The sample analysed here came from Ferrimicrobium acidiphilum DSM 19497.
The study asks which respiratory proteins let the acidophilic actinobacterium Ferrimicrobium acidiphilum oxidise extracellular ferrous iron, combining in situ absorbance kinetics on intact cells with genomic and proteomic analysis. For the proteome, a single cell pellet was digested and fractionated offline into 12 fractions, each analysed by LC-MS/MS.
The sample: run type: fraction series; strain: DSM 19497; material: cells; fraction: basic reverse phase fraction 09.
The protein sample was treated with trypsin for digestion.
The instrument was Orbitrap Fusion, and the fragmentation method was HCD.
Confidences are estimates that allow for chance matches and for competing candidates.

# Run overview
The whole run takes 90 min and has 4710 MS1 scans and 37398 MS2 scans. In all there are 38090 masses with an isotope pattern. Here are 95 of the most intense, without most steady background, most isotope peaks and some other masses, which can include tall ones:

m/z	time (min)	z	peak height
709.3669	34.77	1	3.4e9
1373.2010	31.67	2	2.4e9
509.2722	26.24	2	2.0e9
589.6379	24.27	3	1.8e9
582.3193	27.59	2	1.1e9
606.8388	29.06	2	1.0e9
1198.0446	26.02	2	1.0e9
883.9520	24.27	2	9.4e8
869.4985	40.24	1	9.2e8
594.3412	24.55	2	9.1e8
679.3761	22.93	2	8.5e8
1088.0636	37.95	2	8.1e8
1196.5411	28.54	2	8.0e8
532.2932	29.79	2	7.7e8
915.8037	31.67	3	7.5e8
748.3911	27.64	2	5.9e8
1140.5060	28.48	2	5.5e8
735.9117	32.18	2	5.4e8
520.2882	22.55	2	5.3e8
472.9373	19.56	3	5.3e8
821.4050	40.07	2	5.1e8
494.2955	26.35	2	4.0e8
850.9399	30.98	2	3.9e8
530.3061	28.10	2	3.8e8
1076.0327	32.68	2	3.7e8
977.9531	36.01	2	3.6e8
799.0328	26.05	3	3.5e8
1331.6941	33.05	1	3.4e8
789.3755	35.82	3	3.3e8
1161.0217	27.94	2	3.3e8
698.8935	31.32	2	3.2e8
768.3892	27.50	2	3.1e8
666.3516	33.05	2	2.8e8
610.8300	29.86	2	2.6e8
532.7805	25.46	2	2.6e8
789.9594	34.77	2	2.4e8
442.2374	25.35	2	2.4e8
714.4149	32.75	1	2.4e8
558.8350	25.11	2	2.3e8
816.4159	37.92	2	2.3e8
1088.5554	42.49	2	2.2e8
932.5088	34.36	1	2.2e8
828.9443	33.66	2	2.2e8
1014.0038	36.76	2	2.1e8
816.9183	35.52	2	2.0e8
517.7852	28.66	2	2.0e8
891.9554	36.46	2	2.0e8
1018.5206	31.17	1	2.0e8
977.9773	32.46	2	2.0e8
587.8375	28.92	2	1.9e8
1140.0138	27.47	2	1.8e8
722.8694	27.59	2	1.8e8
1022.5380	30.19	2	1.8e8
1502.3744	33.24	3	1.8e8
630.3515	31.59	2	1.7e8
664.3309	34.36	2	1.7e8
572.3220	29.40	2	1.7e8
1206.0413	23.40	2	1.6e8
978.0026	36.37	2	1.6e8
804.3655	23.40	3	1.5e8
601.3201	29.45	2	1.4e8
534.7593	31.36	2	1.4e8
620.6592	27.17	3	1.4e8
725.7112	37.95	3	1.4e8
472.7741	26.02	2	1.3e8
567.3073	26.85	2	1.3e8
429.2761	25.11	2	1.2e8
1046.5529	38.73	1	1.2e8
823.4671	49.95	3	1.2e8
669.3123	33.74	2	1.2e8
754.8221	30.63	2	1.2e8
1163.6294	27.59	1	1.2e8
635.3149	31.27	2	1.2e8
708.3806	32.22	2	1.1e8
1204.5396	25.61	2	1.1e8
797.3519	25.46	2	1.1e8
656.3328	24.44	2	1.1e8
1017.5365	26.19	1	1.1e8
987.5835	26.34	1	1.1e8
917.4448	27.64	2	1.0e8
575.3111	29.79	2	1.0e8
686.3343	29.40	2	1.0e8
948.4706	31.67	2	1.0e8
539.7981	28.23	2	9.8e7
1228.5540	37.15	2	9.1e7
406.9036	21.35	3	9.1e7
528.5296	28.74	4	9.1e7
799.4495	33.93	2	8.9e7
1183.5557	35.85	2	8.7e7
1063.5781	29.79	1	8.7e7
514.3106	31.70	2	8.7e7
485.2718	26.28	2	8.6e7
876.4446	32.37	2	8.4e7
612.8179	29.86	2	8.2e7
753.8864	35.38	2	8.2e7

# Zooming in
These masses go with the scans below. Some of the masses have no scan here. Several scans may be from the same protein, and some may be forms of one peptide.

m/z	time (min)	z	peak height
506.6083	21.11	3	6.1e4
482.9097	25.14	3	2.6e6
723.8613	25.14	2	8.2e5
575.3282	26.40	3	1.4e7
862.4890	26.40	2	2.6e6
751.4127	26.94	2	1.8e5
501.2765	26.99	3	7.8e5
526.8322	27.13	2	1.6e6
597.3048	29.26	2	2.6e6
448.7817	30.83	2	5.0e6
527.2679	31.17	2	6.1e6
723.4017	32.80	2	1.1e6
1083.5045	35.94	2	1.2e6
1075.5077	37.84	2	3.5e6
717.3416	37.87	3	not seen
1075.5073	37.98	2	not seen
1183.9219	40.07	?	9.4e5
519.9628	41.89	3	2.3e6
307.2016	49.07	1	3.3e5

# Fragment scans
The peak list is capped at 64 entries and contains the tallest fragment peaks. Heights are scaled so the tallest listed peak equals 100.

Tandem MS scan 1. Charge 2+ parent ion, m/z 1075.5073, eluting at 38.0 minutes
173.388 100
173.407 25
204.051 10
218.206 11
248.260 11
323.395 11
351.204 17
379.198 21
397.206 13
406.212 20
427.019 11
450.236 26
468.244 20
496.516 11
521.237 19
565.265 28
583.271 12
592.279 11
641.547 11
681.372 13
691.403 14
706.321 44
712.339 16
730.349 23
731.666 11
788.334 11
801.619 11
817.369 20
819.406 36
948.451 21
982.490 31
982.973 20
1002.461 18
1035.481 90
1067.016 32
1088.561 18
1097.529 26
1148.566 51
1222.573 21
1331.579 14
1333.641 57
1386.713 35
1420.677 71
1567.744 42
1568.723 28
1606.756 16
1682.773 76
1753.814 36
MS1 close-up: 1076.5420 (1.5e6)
What it could be: {"EGPLADFSGQISEINADQMK": "very strong, 99%"}
Source protein: Transcription termination/antitermination protein NusG (nusG, A0A0D8FWQ0)
Fragment assignments: y9 = 1035.48, y15 = 1682.77, y13 = 1420.68, y12 = 1333.64, y10 = 1148.57, y6 = 706.32, y14 = 1567.74, y7 = 819.41, y16 = 1753.81, y18++ = 982.49, b6-H2O = 565.27, b11-H2O = 1097.53, b5-H2O = 450.24, b7 = 730.35, y8 = 948.45, b4-H2O = 379.20, b5 = 468.24, y3 = 406.21, b8 = 817.37, y4 = 521.24, b10 = 1002.46, b7-H2O = 712.34, b4 = 397.21, b6 = 583.27, y5 = 592.28

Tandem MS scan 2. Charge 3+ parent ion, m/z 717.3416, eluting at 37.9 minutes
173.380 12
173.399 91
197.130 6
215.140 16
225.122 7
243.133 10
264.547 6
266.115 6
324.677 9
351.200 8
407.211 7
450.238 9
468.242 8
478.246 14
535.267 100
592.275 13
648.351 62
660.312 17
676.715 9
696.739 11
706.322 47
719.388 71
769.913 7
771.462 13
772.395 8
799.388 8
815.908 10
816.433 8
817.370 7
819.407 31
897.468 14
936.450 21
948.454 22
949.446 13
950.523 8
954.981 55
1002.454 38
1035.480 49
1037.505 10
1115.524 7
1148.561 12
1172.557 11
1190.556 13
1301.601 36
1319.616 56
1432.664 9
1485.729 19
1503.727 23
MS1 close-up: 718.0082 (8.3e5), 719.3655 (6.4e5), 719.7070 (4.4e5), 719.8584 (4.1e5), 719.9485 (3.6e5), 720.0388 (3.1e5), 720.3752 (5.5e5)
The same neutral mass as scan 1, in a different charge state and at about the same time. The peaks in common include scan 1's b8, b10, y5, y6, y7, y8, y9 and y10.
What it could be: {"EGPLADFSGQISEINADQMK": "strong, 90%"}
Source protein: Transcription termination/antitermination protein NusG (nusG, A0A0D8FWQ0)
Fragment assignments: y9 = 1035.48, y6 = 706.32, b10 = 1002.45, y7 = 819.41, y8 = 948.45, y5 = 592.28, y10 = 1148.56, b5-H2O = 450.24, b5 = 468.24, b8 = 817.37, b11 = 1115.52, b3-H2O = 266.12

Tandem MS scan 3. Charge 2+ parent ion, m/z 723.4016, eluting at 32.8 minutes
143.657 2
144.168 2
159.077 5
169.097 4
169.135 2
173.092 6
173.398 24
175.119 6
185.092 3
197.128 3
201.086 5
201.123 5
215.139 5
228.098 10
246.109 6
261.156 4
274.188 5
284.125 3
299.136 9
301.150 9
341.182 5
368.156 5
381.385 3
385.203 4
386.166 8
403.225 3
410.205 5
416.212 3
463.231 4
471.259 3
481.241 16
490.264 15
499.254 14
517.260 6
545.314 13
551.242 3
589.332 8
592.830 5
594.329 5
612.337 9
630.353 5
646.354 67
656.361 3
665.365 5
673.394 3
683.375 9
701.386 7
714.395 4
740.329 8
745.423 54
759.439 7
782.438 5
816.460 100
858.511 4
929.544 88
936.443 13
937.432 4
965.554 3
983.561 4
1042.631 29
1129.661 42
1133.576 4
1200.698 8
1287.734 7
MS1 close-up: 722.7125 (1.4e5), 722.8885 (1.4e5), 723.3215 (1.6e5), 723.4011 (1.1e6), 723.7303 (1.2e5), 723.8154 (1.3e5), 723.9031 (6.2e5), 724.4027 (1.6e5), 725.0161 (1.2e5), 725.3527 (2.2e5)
What it could be: {"TGSASLLAVGVSEVR": "very strong, 99%"}
Source protein: Glutamate 5-kinase (proB, A0A0D8FYY1)
Fragment assignments: y8 = 816.46, y9 = 929.54, y6 = 646.35, y7 = 745.42, y11 = 1129.66, y10 = 1042.63, y4 = 490.26, b6-H2O = 499.25, b3-H2O = 228.10, b7-H2O = 612.34, b8-H2O = 683.38, b4-H2O = 299.14, y12 = 1200.70, y5 = 589.33, b5-H2O = 386.17, b8 = 701.39, y13 = 1287.73, y1 = 175.12, b3 = 246.11, b6 = 517.26, y2 = 274.19, b9-H2O = 782.44, internal-SL = 201.12, b2 = 159.08, b7 = 630.35, precursor-H2O++ = 714.40, a8 = 673.39

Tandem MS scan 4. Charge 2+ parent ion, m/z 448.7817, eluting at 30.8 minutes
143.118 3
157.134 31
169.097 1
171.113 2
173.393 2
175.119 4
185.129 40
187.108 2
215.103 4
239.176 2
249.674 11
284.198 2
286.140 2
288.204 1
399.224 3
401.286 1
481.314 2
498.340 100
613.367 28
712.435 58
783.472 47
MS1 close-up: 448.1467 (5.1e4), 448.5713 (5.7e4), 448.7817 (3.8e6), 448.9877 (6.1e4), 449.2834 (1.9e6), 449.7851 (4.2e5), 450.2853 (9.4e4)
What it could be: {"IAVDPLLR": "very strong, 99%"}
Source protein: Homoserine kinase (thrB1, A0A0D8FVV6)
Fragment assignments: y4 = 498.34, y6 = 712.44, y7 = 783.47, b2 = 185.13, a2 = 157.13, y5 = 613.37, y4++ = 249.67, y1 = 175.12, internal-VD = 215.10, b4 = 399.22, internal-AV-CO = 143.12, internal-AVD = 286.14, y4-NH3 = 481.31, internal-AV = 171.11, internal-VD-CO = 187.11, b3 = 284.20, y2 = 288.20, y3 = 401.29

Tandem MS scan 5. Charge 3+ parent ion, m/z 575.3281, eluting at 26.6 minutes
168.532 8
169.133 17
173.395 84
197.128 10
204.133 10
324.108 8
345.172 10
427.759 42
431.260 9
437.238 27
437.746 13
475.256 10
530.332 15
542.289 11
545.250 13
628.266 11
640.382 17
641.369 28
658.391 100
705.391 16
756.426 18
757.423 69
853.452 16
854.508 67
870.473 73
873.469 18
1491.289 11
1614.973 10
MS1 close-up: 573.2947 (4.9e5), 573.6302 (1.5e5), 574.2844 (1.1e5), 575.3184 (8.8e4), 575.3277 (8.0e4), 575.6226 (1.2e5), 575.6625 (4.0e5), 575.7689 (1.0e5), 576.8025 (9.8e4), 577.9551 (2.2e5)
What it could be: {"LKDQGTLNPVQVNIGK": "strong, 90%"}
Source protein: Acyl-CoA dehydrogenase (mmgC4, A0A0D8FS98)
Fragment assignments: y6 = 658.39, b8 = 870.47, y8 = 854.51, y8++ = 427.76, y6-NH3 = 641.37, b7 = 756.43, internal-PV-CO = 169.13, b8-NH3 = 853.45, y5 = 530.33, b5 = 542.29, y2 = 204.13, internal-PV = 197.13, b9-H2O++ = 475.26, y4 = 431.26

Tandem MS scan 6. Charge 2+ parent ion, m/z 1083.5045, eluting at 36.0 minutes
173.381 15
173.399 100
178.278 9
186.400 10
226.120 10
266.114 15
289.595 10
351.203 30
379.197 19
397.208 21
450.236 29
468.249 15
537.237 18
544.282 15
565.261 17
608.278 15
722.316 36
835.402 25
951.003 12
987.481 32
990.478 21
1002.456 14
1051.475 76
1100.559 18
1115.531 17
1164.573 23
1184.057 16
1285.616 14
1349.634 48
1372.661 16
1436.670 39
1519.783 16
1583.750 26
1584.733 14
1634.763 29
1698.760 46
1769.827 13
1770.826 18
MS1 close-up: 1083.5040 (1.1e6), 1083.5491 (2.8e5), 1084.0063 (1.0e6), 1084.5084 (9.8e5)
Compared with scan 2, the neutral mass is about 15.99 Da heavier. The peaks in common include scan 2's b5, b10 and b11. Moved by the same mass: scan 2's y5 to 608.28, y6 to 722.32, y7 to 835.40, y9 to 1051.48, y10 to 1164.57.
What it could be: {"EGPLADFSGQISEINADQM(+15.99)K": "very strong, 99%"}
Source protein: Transcription termination/antitermination protein NusG (nusG, A0A0D8FWQ0)
Fragment assignments: y9 = 1051.48, y12 = 1349.63, y15 = 1698.76, y13 = 1436.67, y6 = 722.32, y9-CH4SO = 987.48, y15-CH4SO = 1634.76, b5-H2O = 450.24, y14 = 1583.75, y7 = 835.40, y10 = 1164.57, b4 = 397.21, y18++ = 990.48, b4-H2O = 379.20, y4 = 537.24, y10-CH4SO = 1100.56, y16 isotope = 1770.83, b11 = 1115.53, b6-H2O = 565.26, y5 = 608.28, b5 = 468.25, internal-PLADF = 544.28, b3-H2O = 266.11, b10 = 1002.46, y16 = 1769.83

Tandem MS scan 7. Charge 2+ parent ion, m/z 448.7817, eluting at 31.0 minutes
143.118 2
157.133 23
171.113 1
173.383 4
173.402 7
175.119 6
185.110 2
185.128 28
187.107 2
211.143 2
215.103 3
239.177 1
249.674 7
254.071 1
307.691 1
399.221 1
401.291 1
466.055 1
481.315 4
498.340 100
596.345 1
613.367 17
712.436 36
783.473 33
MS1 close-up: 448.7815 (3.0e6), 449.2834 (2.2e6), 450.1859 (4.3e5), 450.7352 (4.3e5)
The same precursor as scan 4 and at about the same time. Recurring here: that scan's b4, y1, y3, y4, y4++, y5, y6 and y7.
What it could be: {"IAVDPLLR": "very strong, 99%"}
Source protein: Homoserine kinase (thrB1, A0A0D8FVV6)
Fragment assignments: y4 = 498.34, y6 = 712.44, y7 = 783.47, b2 = 185.13, a2 = 157.13, y5 = 613.37, y4++ = 249.67, y1 = 175.12, y4-NH3 = 481.32, internal-VD = 215.10, internal-AV-CO = 143.12, internal-PL = 211.14, internal-VD-CO = 187.11, y5-NH3 = 596.35, y3 = 401.29, internal-AV = 171.11, b4 = 399.22

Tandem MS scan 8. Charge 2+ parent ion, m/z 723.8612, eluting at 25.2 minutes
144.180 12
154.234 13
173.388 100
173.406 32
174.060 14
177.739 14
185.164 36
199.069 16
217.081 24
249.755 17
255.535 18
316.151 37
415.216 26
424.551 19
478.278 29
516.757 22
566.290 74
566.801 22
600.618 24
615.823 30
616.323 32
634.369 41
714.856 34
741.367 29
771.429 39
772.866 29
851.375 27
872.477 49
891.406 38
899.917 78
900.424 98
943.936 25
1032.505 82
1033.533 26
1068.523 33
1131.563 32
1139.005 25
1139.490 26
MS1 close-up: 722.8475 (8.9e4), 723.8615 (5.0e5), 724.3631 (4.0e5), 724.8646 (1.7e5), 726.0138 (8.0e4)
What it could be: {"SQ(+0.98)VVC(+57.02)THGVVFGR": "very strong, 99%"}
Source protein: a variant or close relative of Uncharacterized protein (FEAC_03980, A0A0D8FWI7)
Fragment assignments: y9 = 1032.51, y10++ = 566.29, y8 = 872.48, y6 = 634.37, y7 = 771.43, b3 = 316.15, precursor-H2O++ = 714.86, b10 = 1068.52, y10 = 1131.56, y11++ isotope = 616.32, y11++ = 615.82, y4 = 478.28, b4 = 415.22, b2 = 217.08, y9++ = 516.76, b2-H2O = 199.07

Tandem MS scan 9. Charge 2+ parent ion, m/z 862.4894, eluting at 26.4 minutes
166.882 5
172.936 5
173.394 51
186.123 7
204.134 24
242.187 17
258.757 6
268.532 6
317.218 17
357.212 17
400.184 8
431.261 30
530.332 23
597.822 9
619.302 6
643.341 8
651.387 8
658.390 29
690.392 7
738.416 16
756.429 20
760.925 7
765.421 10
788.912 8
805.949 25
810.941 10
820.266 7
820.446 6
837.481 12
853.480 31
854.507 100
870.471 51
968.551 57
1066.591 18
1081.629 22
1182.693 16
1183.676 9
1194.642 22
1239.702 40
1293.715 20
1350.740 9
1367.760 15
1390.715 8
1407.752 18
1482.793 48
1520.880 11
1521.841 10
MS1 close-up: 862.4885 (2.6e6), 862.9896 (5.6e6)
Same neutral mass as scan 5, at another charge and at about the same time. Shared peaks include that scan's b7, b8, y2, y4, y5, y6 and y8.
What it could be: {"LKDQGTLNPVQVNIGK": "very strong, 99%"}
Source protein: Acyl-CoA dehydrogenase (mmgC4, A0A0D8FS98)
Fragment assignments: y8 = 854.51, y9 = 968.55, b8 = 870.47, y14 = 1482.79, y12 = 1239.70, precursor-H2O++ = 853.48, y4 = 431.26, y6 = 658.39, y15++ = 805.95, y2 = 204.13, y5 = 530.33, y10 = 1081.63, b11 = 1194.64, b12 = 1293.72, b7 = 756.43, b13 = 1407.75, b10 = 1066.59, b3 = 357.21, y3 = 317.22, b2 = 242.19, y11 = 1182.69, b7-H2O = 738.42, y13 = 1367.76, y8-NH3 = 837.48, y13-NH3 = 1350.74, b11++ = 597.82, b6 = 643.34, b13-NH3 = 1390.72, b14++ = 760.93, y2-H2O = 186.12

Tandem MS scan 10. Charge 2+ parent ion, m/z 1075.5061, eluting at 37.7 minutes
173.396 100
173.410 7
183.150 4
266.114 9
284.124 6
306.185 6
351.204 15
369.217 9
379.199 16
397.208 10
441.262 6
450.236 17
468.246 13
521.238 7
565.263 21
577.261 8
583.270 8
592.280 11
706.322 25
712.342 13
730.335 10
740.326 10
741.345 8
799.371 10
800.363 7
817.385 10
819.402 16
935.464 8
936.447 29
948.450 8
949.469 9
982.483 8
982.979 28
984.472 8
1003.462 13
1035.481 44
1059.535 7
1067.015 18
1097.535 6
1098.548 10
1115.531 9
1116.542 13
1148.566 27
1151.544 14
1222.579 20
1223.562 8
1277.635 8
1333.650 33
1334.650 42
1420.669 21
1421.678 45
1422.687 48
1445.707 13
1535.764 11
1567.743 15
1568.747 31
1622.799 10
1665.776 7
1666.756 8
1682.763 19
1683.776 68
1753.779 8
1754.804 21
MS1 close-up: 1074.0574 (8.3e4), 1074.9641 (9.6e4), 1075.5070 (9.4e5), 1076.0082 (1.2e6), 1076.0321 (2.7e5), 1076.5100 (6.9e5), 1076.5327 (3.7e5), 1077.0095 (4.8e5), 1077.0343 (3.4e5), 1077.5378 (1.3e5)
The same precursor as scan 1 and at about the same time. The peaks in common include that scan's y9, y10, y12, y13, y14, y15, y16 and y18++.
What it could be: {"EGPLADFSGQISEINADQMK": "very strong, 99%"}
Source protein: Transcription termination/antitermination protein NusG (nusG, A0A0D8FWQ0)
Fragment assignments: y9 = 1035.48, y12 isotope = 1334.65, y12 = 1333.65, y10 = 1148.57, y6 = 706.32, y13 = 1420.67, b6-H2O = 565.26, y15 = 1682.76, precursor-NH3++ = 1067.02, b5-H2O = 450.24, y7 = 819.40, b4-H2O = 379.20, y14 = 1567.74, b5 = 468.25, b7-H2O = 712.34, y5 = 592.28, b8-H2O = 799.37, b7 = 730.34, b8 = 817.39, b4 = 397.21, b11 = 1115.53, b3-H2O = 266.11, y16 = 1753.78, y18++ = 982.48, b6 = 583.27, y8 = 948.45, y4 = 521.24, b11-H2O = 1097.54, b3 = 284.12

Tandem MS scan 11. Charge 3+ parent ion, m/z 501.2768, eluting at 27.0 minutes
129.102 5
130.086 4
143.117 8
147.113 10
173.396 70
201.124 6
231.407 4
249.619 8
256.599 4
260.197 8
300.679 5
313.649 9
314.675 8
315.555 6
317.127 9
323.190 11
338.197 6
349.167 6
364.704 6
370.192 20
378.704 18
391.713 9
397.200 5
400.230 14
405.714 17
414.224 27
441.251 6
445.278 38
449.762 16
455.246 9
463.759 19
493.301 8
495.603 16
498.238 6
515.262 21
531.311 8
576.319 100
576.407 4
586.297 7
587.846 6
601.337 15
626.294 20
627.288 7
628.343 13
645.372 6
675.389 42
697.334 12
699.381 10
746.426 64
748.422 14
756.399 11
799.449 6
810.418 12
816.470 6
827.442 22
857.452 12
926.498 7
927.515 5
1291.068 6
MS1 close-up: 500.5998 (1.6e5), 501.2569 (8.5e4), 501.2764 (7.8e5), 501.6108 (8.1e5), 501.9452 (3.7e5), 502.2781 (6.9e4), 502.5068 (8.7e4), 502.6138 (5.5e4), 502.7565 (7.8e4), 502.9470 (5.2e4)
What it could be: {"KRDDLQAVMGQLK": "very strong, 99%"}
Source protein: Nucleotide-binding protein FEAC_04310 (FEAC_04310, A0A0D8FYQ6)
Fragment assignments: y5 = 576.32, y7 = 746.43, y6 = 675.39, y4 = 445.28, b7++ = 414.22, b7 = 827.44, b4 = 515.26, b6-NH3++ = 370.19, b8++ = 463.76, b6++ = 378.70, b7-NH3++ = 405.71, precursor-NH3+++ = 495.60, b3 = 400.23, b5 = 628.34, y8-NH3 = 857.45, b7-NH3 = 810.42, b6 = 756.40, y1 = 147.11, b8-NH3++ = 455.25, internal-MGQ = 317.13, b5++ = 314.68, b4-NH3++ = 249.62, y2 = 260.20, b8 = 926.50, b4-NH3 = 498.24, a7 = 799.45, y6++ = 338.20, y1-H2O = 129.10, y1-NH3 = 130.09

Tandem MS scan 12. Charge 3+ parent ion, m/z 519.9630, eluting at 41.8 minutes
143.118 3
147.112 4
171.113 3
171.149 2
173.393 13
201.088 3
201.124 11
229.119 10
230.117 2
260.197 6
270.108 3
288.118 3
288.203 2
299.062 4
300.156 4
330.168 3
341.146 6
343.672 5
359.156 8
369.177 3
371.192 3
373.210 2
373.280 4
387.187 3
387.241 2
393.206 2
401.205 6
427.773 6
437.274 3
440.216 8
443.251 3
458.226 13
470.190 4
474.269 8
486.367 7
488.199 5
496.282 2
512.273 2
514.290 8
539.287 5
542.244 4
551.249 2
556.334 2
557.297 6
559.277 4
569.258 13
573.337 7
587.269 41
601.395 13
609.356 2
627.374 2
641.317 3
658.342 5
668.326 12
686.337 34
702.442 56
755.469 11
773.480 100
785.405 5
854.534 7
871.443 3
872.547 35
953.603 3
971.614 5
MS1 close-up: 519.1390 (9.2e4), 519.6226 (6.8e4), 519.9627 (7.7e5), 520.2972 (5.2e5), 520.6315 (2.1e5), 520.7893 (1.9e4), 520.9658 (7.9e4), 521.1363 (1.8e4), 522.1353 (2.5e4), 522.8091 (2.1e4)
What it could be: not identified

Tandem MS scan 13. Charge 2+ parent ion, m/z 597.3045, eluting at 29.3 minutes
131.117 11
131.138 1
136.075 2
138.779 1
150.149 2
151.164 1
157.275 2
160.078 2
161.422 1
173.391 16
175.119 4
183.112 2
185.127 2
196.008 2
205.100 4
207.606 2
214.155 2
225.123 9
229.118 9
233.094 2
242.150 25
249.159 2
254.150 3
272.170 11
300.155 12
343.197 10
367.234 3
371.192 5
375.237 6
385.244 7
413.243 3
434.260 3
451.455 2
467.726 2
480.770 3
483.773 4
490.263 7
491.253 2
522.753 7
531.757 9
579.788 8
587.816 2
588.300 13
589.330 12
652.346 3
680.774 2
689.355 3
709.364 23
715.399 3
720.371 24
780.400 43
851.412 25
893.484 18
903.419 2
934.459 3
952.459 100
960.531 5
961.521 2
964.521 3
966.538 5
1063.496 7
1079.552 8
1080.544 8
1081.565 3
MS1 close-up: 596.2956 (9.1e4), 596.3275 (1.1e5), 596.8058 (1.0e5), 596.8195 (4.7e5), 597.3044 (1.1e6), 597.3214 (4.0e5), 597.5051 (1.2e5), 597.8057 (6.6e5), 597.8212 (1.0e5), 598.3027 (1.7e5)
What it could be: {"LQTMMVDSIR": "very strong, 99%"}
Source protein: Protoporphyrinogen oxidase (hemY, A0A0D8FXA6)
Fragment assignments: y8 = 952.46, y7 = 851.41, b2 = 242.15, y6 = 720.37, precursor-H2O++ = 588.30, y5 = 589.33, b3 = 343.20, b2-NH3 = 225.12, y9-H2O++ = 531.76, y9-NH3 = 1063.50, y4 = 490.26, y3 = 375.24, internal-TM-CO = 205.10, y1 = 175.12, internal-TM = 233.09, y8-H2O++ = 467.73, a2 = 214.16

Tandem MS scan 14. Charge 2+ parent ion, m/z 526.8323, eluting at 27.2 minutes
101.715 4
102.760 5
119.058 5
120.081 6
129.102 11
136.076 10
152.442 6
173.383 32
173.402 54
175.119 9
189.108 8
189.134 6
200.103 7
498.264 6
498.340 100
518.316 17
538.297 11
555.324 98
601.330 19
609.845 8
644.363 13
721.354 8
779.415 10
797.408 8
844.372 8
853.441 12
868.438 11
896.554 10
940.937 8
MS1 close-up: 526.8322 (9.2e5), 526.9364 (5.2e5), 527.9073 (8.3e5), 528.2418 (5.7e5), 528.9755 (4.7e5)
Relative to scan 4, this peptide measures about 156.10 Da heavier. Recurring here: scan 4's y1 and y4. Moved by the same mass: that scan's b4 to 555.32 (b5 here).
What it could be: {"RIAVDPLLR": "strong, 90%"}
Source protein: Homoserine kinase (thrB1, A0A0D8FVV6)
Fragment assignments: y4 = 498.34, b5 = 555.32, precursor-NH3++ = 518.32, b5-NH3 = 538.30, y8 = 896.55, y1 = 175.12

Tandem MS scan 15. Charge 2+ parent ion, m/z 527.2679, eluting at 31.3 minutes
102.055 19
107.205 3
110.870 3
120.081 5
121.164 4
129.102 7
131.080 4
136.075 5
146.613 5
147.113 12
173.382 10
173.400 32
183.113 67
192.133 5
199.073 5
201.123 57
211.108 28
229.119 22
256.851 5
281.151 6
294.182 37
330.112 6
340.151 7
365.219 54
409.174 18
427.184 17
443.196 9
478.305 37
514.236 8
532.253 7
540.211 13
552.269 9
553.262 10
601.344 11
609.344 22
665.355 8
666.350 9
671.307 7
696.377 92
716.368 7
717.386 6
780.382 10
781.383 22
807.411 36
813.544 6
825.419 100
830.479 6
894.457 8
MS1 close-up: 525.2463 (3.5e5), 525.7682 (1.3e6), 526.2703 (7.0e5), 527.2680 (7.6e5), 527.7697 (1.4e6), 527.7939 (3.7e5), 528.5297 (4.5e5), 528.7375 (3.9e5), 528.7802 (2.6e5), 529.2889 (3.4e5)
What it could be: {"EVESMLAFK": "very strong, 99%"}
Source protein: Transcription termination/antitermination protein NusG (nusG, A0A0D8FWQ0)
Fragment assignments: y7 = 825.42, y6 = 696.38, a2 = 201.12, y3 = 365.22, y4 = 478.31, y2 = 294.18, y7-H2O = 807.41, b2-H2O = 211.11, y5 = 609.34, b2 = 229.12, a1 = 102.06, b4-H2O = 427.18, y1 = 147.11, b3-H2O = 340.15, y1-H2O = 129.10, b6-H2O = 671.31, imm(F) = 120.08

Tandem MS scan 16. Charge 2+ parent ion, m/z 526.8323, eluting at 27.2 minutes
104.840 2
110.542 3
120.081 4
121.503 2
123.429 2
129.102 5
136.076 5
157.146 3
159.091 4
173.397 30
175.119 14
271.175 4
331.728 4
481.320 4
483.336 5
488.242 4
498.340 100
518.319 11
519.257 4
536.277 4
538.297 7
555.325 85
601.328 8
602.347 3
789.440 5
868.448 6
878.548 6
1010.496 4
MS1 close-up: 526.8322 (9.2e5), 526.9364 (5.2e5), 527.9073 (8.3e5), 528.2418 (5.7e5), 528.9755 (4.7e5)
The same precursor as scan 14 and at about the same time. Recurring here: scan 14's b5, y1 and y4.
What it could be: {"RIAVDPLLR": "strong, 90%"}
Source protein: Homoserine kinase (thrB1, A0A0D8FVV6)
Fragment assignments: y4 = 498.34, b5 = 555.33, y1 = 175.12, precursor-NH3++ = 518.32, b5-NH3 = 538.30, b8 = 878.55, y4-NH3 = 481.32, y2-NH3 = 271.18

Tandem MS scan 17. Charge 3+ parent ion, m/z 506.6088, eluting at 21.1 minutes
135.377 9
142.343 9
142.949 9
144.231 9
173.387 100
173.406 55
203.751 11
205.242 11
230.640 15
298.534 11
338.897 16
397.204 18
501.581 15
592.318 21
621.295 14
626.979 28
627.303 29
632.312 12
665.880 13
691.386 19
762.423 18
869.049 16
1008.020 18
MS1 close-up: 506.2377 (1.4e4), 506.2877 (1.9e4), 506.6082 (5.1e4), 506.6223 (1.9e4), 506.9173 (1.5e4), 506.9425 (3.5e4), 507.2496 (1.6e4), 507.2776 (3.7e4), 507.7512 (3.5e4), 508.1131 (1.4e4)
Compared with scan 11, this peptide measures about 16.00 Da heavier. Shifted by that mass: scan 11's y5 to 592.32, y6 to 691.39, y7 to 762.42.
What it could be: {"KRDDLQAVM(+15.99)GQLK": "strong, 90%"}
Source protein: Nucleotide-binding protein FEAC_04310 (FEAC_04310, A0A0D8FYQ6)
Fragment assignments: y5 = 592.32, y6 = 691.39, y7 = 762.42, b11-NH3++ = 621.30

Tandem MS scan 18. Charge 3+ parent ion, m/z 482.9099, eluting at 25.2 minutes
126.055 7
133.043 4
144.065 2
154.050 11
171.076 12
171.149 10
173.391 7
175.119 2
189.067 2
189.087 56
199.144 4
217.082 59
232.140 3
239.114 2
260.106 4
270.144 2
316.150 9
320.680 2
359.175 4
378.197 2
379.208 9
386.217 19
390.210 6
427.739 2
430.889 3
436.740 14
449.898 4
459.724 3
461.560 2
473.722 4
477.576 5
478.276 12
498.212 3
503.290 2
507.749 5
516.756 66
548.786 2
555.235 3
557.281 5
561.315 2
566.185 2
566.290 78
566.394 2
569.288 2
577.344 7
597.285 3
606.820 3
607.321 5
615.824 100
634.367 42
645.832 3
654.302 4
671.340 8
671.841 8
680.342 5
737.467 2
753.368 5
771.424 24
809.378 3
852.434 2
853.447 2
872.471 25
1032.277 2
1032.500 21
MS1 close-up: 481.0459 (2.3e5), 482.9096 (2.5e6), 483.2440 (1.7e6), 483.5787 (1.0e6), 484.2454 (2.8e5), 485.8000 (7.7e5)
The same neutral mass as scan 8, in a different charge state and at about the same time. Recurring here: scan 8's y4, y6, y7, y8, y9, y9++, y10++ and y11++.
What it could be: {"SQ(+0.98)VVC(+57.02)THGVVFGR": "very strong, 99%"}
Source protein: a variant or close relative of Uncharacterized protein (FEAC_03980, A0A0D8FWI7)
Fragment assignments: y11++ = 615.82, y10++ = 566.29, y9++ = 516.76, b2 = 217.08, a2 = 189.09, y6 = 634.37, y8 = 872.47, y7 = 771.42, y9 = 1032.50, y7++ = 386.22, y8++ = 436.74, y4 = 478.28, internal-VV-CO = 171.15, y3 = 379.21, b3 = 316.15, y12-H2O++ isotope = 671.84, y12-H2O++ = 671.34, y5 = 577.34, y12++ = 680.34, y9-H2O++ = 507.75, y10-H2O++ = 557.28, internal-VVC(+57.02) = 359.18, internal-VC(+57.02) = 260.11, imm(C(cam)) = 133.04, internal-VV = 199.14, y11-H2O++ = 606.82, y2 = 232.14, internal-VC(+57.02)TH = 498.21, internal-TH = 239.11, y8-H2O++ = 427.74, y1 = 175.12

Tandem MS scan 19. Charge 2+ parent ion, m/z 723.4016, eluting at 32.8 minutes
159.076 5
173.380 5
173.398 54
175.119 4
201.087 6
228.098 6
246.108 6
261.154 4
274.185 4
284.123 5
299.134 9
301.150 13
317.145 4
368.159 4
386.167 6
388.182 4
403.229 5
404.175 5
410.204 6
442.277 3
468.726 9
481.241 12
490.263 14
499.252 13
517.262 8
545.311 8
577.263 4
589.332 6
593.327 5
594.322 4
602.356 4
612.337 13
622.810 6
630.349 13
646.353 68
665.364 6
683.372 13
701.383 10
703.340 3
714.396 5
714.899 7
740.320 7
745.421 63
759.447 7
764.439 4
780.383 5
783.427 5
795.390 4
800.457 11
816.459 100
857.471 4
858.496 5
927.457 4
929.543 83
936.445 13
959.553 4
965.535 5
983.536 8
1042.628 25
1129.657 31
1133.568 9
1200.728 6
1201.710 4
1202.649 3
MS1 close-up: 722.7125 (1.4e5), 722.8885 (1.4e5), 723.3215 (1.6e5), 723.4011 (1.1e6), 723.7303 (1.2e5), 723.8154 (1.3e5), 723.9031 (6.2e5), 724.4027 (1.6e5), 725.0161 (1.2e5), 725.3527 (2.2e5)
Same precursor as scan 3 and at about the same time. Shared peaks include scan 3's y4, y5, y6, y7, y8, y9, y10 and y11.
What it could be: {"TGSASLLAVGVSEVR": "very strong, 99%"}
Source protein: Glutamate 5-kinase (proB, A0A0D8FYY1)
Fragment assignments: y8 = 816.46, y9 = 929.54, y6 = 646.35, y7 = 745.42, y11 = 1129.66, y10 = 1042.63, y4 = 490.26, b7 = 630.35, b6-H2O = 499.25, b8-H2O = 683.37, b7-H2O = 612.34, b9 = 800.46, b8 = 701.38, b4-H2O = 299.13, b6 = 517.26, precursor-H2O++ isotope = 714.90, b3 = 246.11, y5 = 589.33, b5-H2O = 386.17, b3-H2O = 228.10, b5 = 404.18, y3 = 403.23, precursor-H2O++ = 714.40, b2 = 159.08, b4 = 317.15, y1 = 175.12, b10 = 857.47, y2 = 274.19

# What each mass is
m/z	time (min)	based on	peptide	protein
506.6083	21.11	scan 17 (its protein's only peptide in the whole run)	KRDDLQAVM(+15.99)GQLK	Nucleotide-binding protein FEAC_04310 (A0A0D8FYQ6) (rests on one peptide)
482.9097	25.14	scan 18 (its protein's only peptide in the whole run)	SQ(+0.98)VVC(+57.02)THGVVFGR	a variant or close relative of Uncharacterized protein (A0A0D8FWI7) (rests on one peptide)
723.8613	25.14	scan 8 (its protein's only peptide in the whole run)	SQ(+0.98)VVC(+57.02)THGVVFGR	a variant or close relative of Uncharacterized protein (A0A0D8FWI7) (rests on one peptide)
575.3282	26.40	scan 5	LKDQGTLNPVQVNIGK	mmgC4
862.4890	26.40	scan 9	LKDQGTLNPVQVNIGK	mmgC4
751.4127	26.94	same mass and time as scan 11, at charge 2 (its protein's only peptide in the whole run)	KRDDLQAVMGQLK	Nucleotide-binding protein FEAC_04310 (A0A0D8FYQ6) (rests on one peptide)
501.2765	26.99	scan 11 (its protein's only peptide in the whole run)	KRDDLQAVMGQLK	Nucleotide-binding protein FEAC_04310 (A0A0D8FYQ6) (rests on one peptide)
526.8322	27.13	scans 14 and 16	RIAVDPLLR	thrB1
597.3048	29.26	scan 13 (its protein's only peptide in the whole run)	LQTMMVDSIR	hemY (rests on one peptide)
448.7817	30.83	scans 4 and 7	IAVDPLLR	thrB1
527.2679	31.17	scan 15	EVESMLAFK	nusG
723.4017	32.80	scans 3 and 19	TGSASLLAVGVSEVR	proB
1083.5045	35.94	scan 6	EGPLADFSGQISEINADQM(+15.99)K	nusG
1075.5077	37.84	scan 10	EGPLADFSGQISEINADQMK	nusG
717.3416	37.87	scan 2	EGPLADFSGQISEINADQMK	nusG
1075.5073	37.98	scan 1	EGPLADFSGQISEINADQMK	nusG
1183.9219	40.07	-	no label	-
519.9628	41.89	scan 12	no label	-
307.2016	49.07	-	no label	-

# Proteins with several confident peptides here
- Scans 1, 2, 6, 10 and 15: 2 peptides of Transcription termination/antitermination protein NusG (nusG, A0A0D8FWQ0). These scans cover residues 179-187 and 214-233 of its 257 residues.
- Scans 4, 7, 14 and 16: 2 peptides of Homoserine kinase (thrB1, A0A0D8FVV6). These scans cover residues 141-149 of its 287 residues.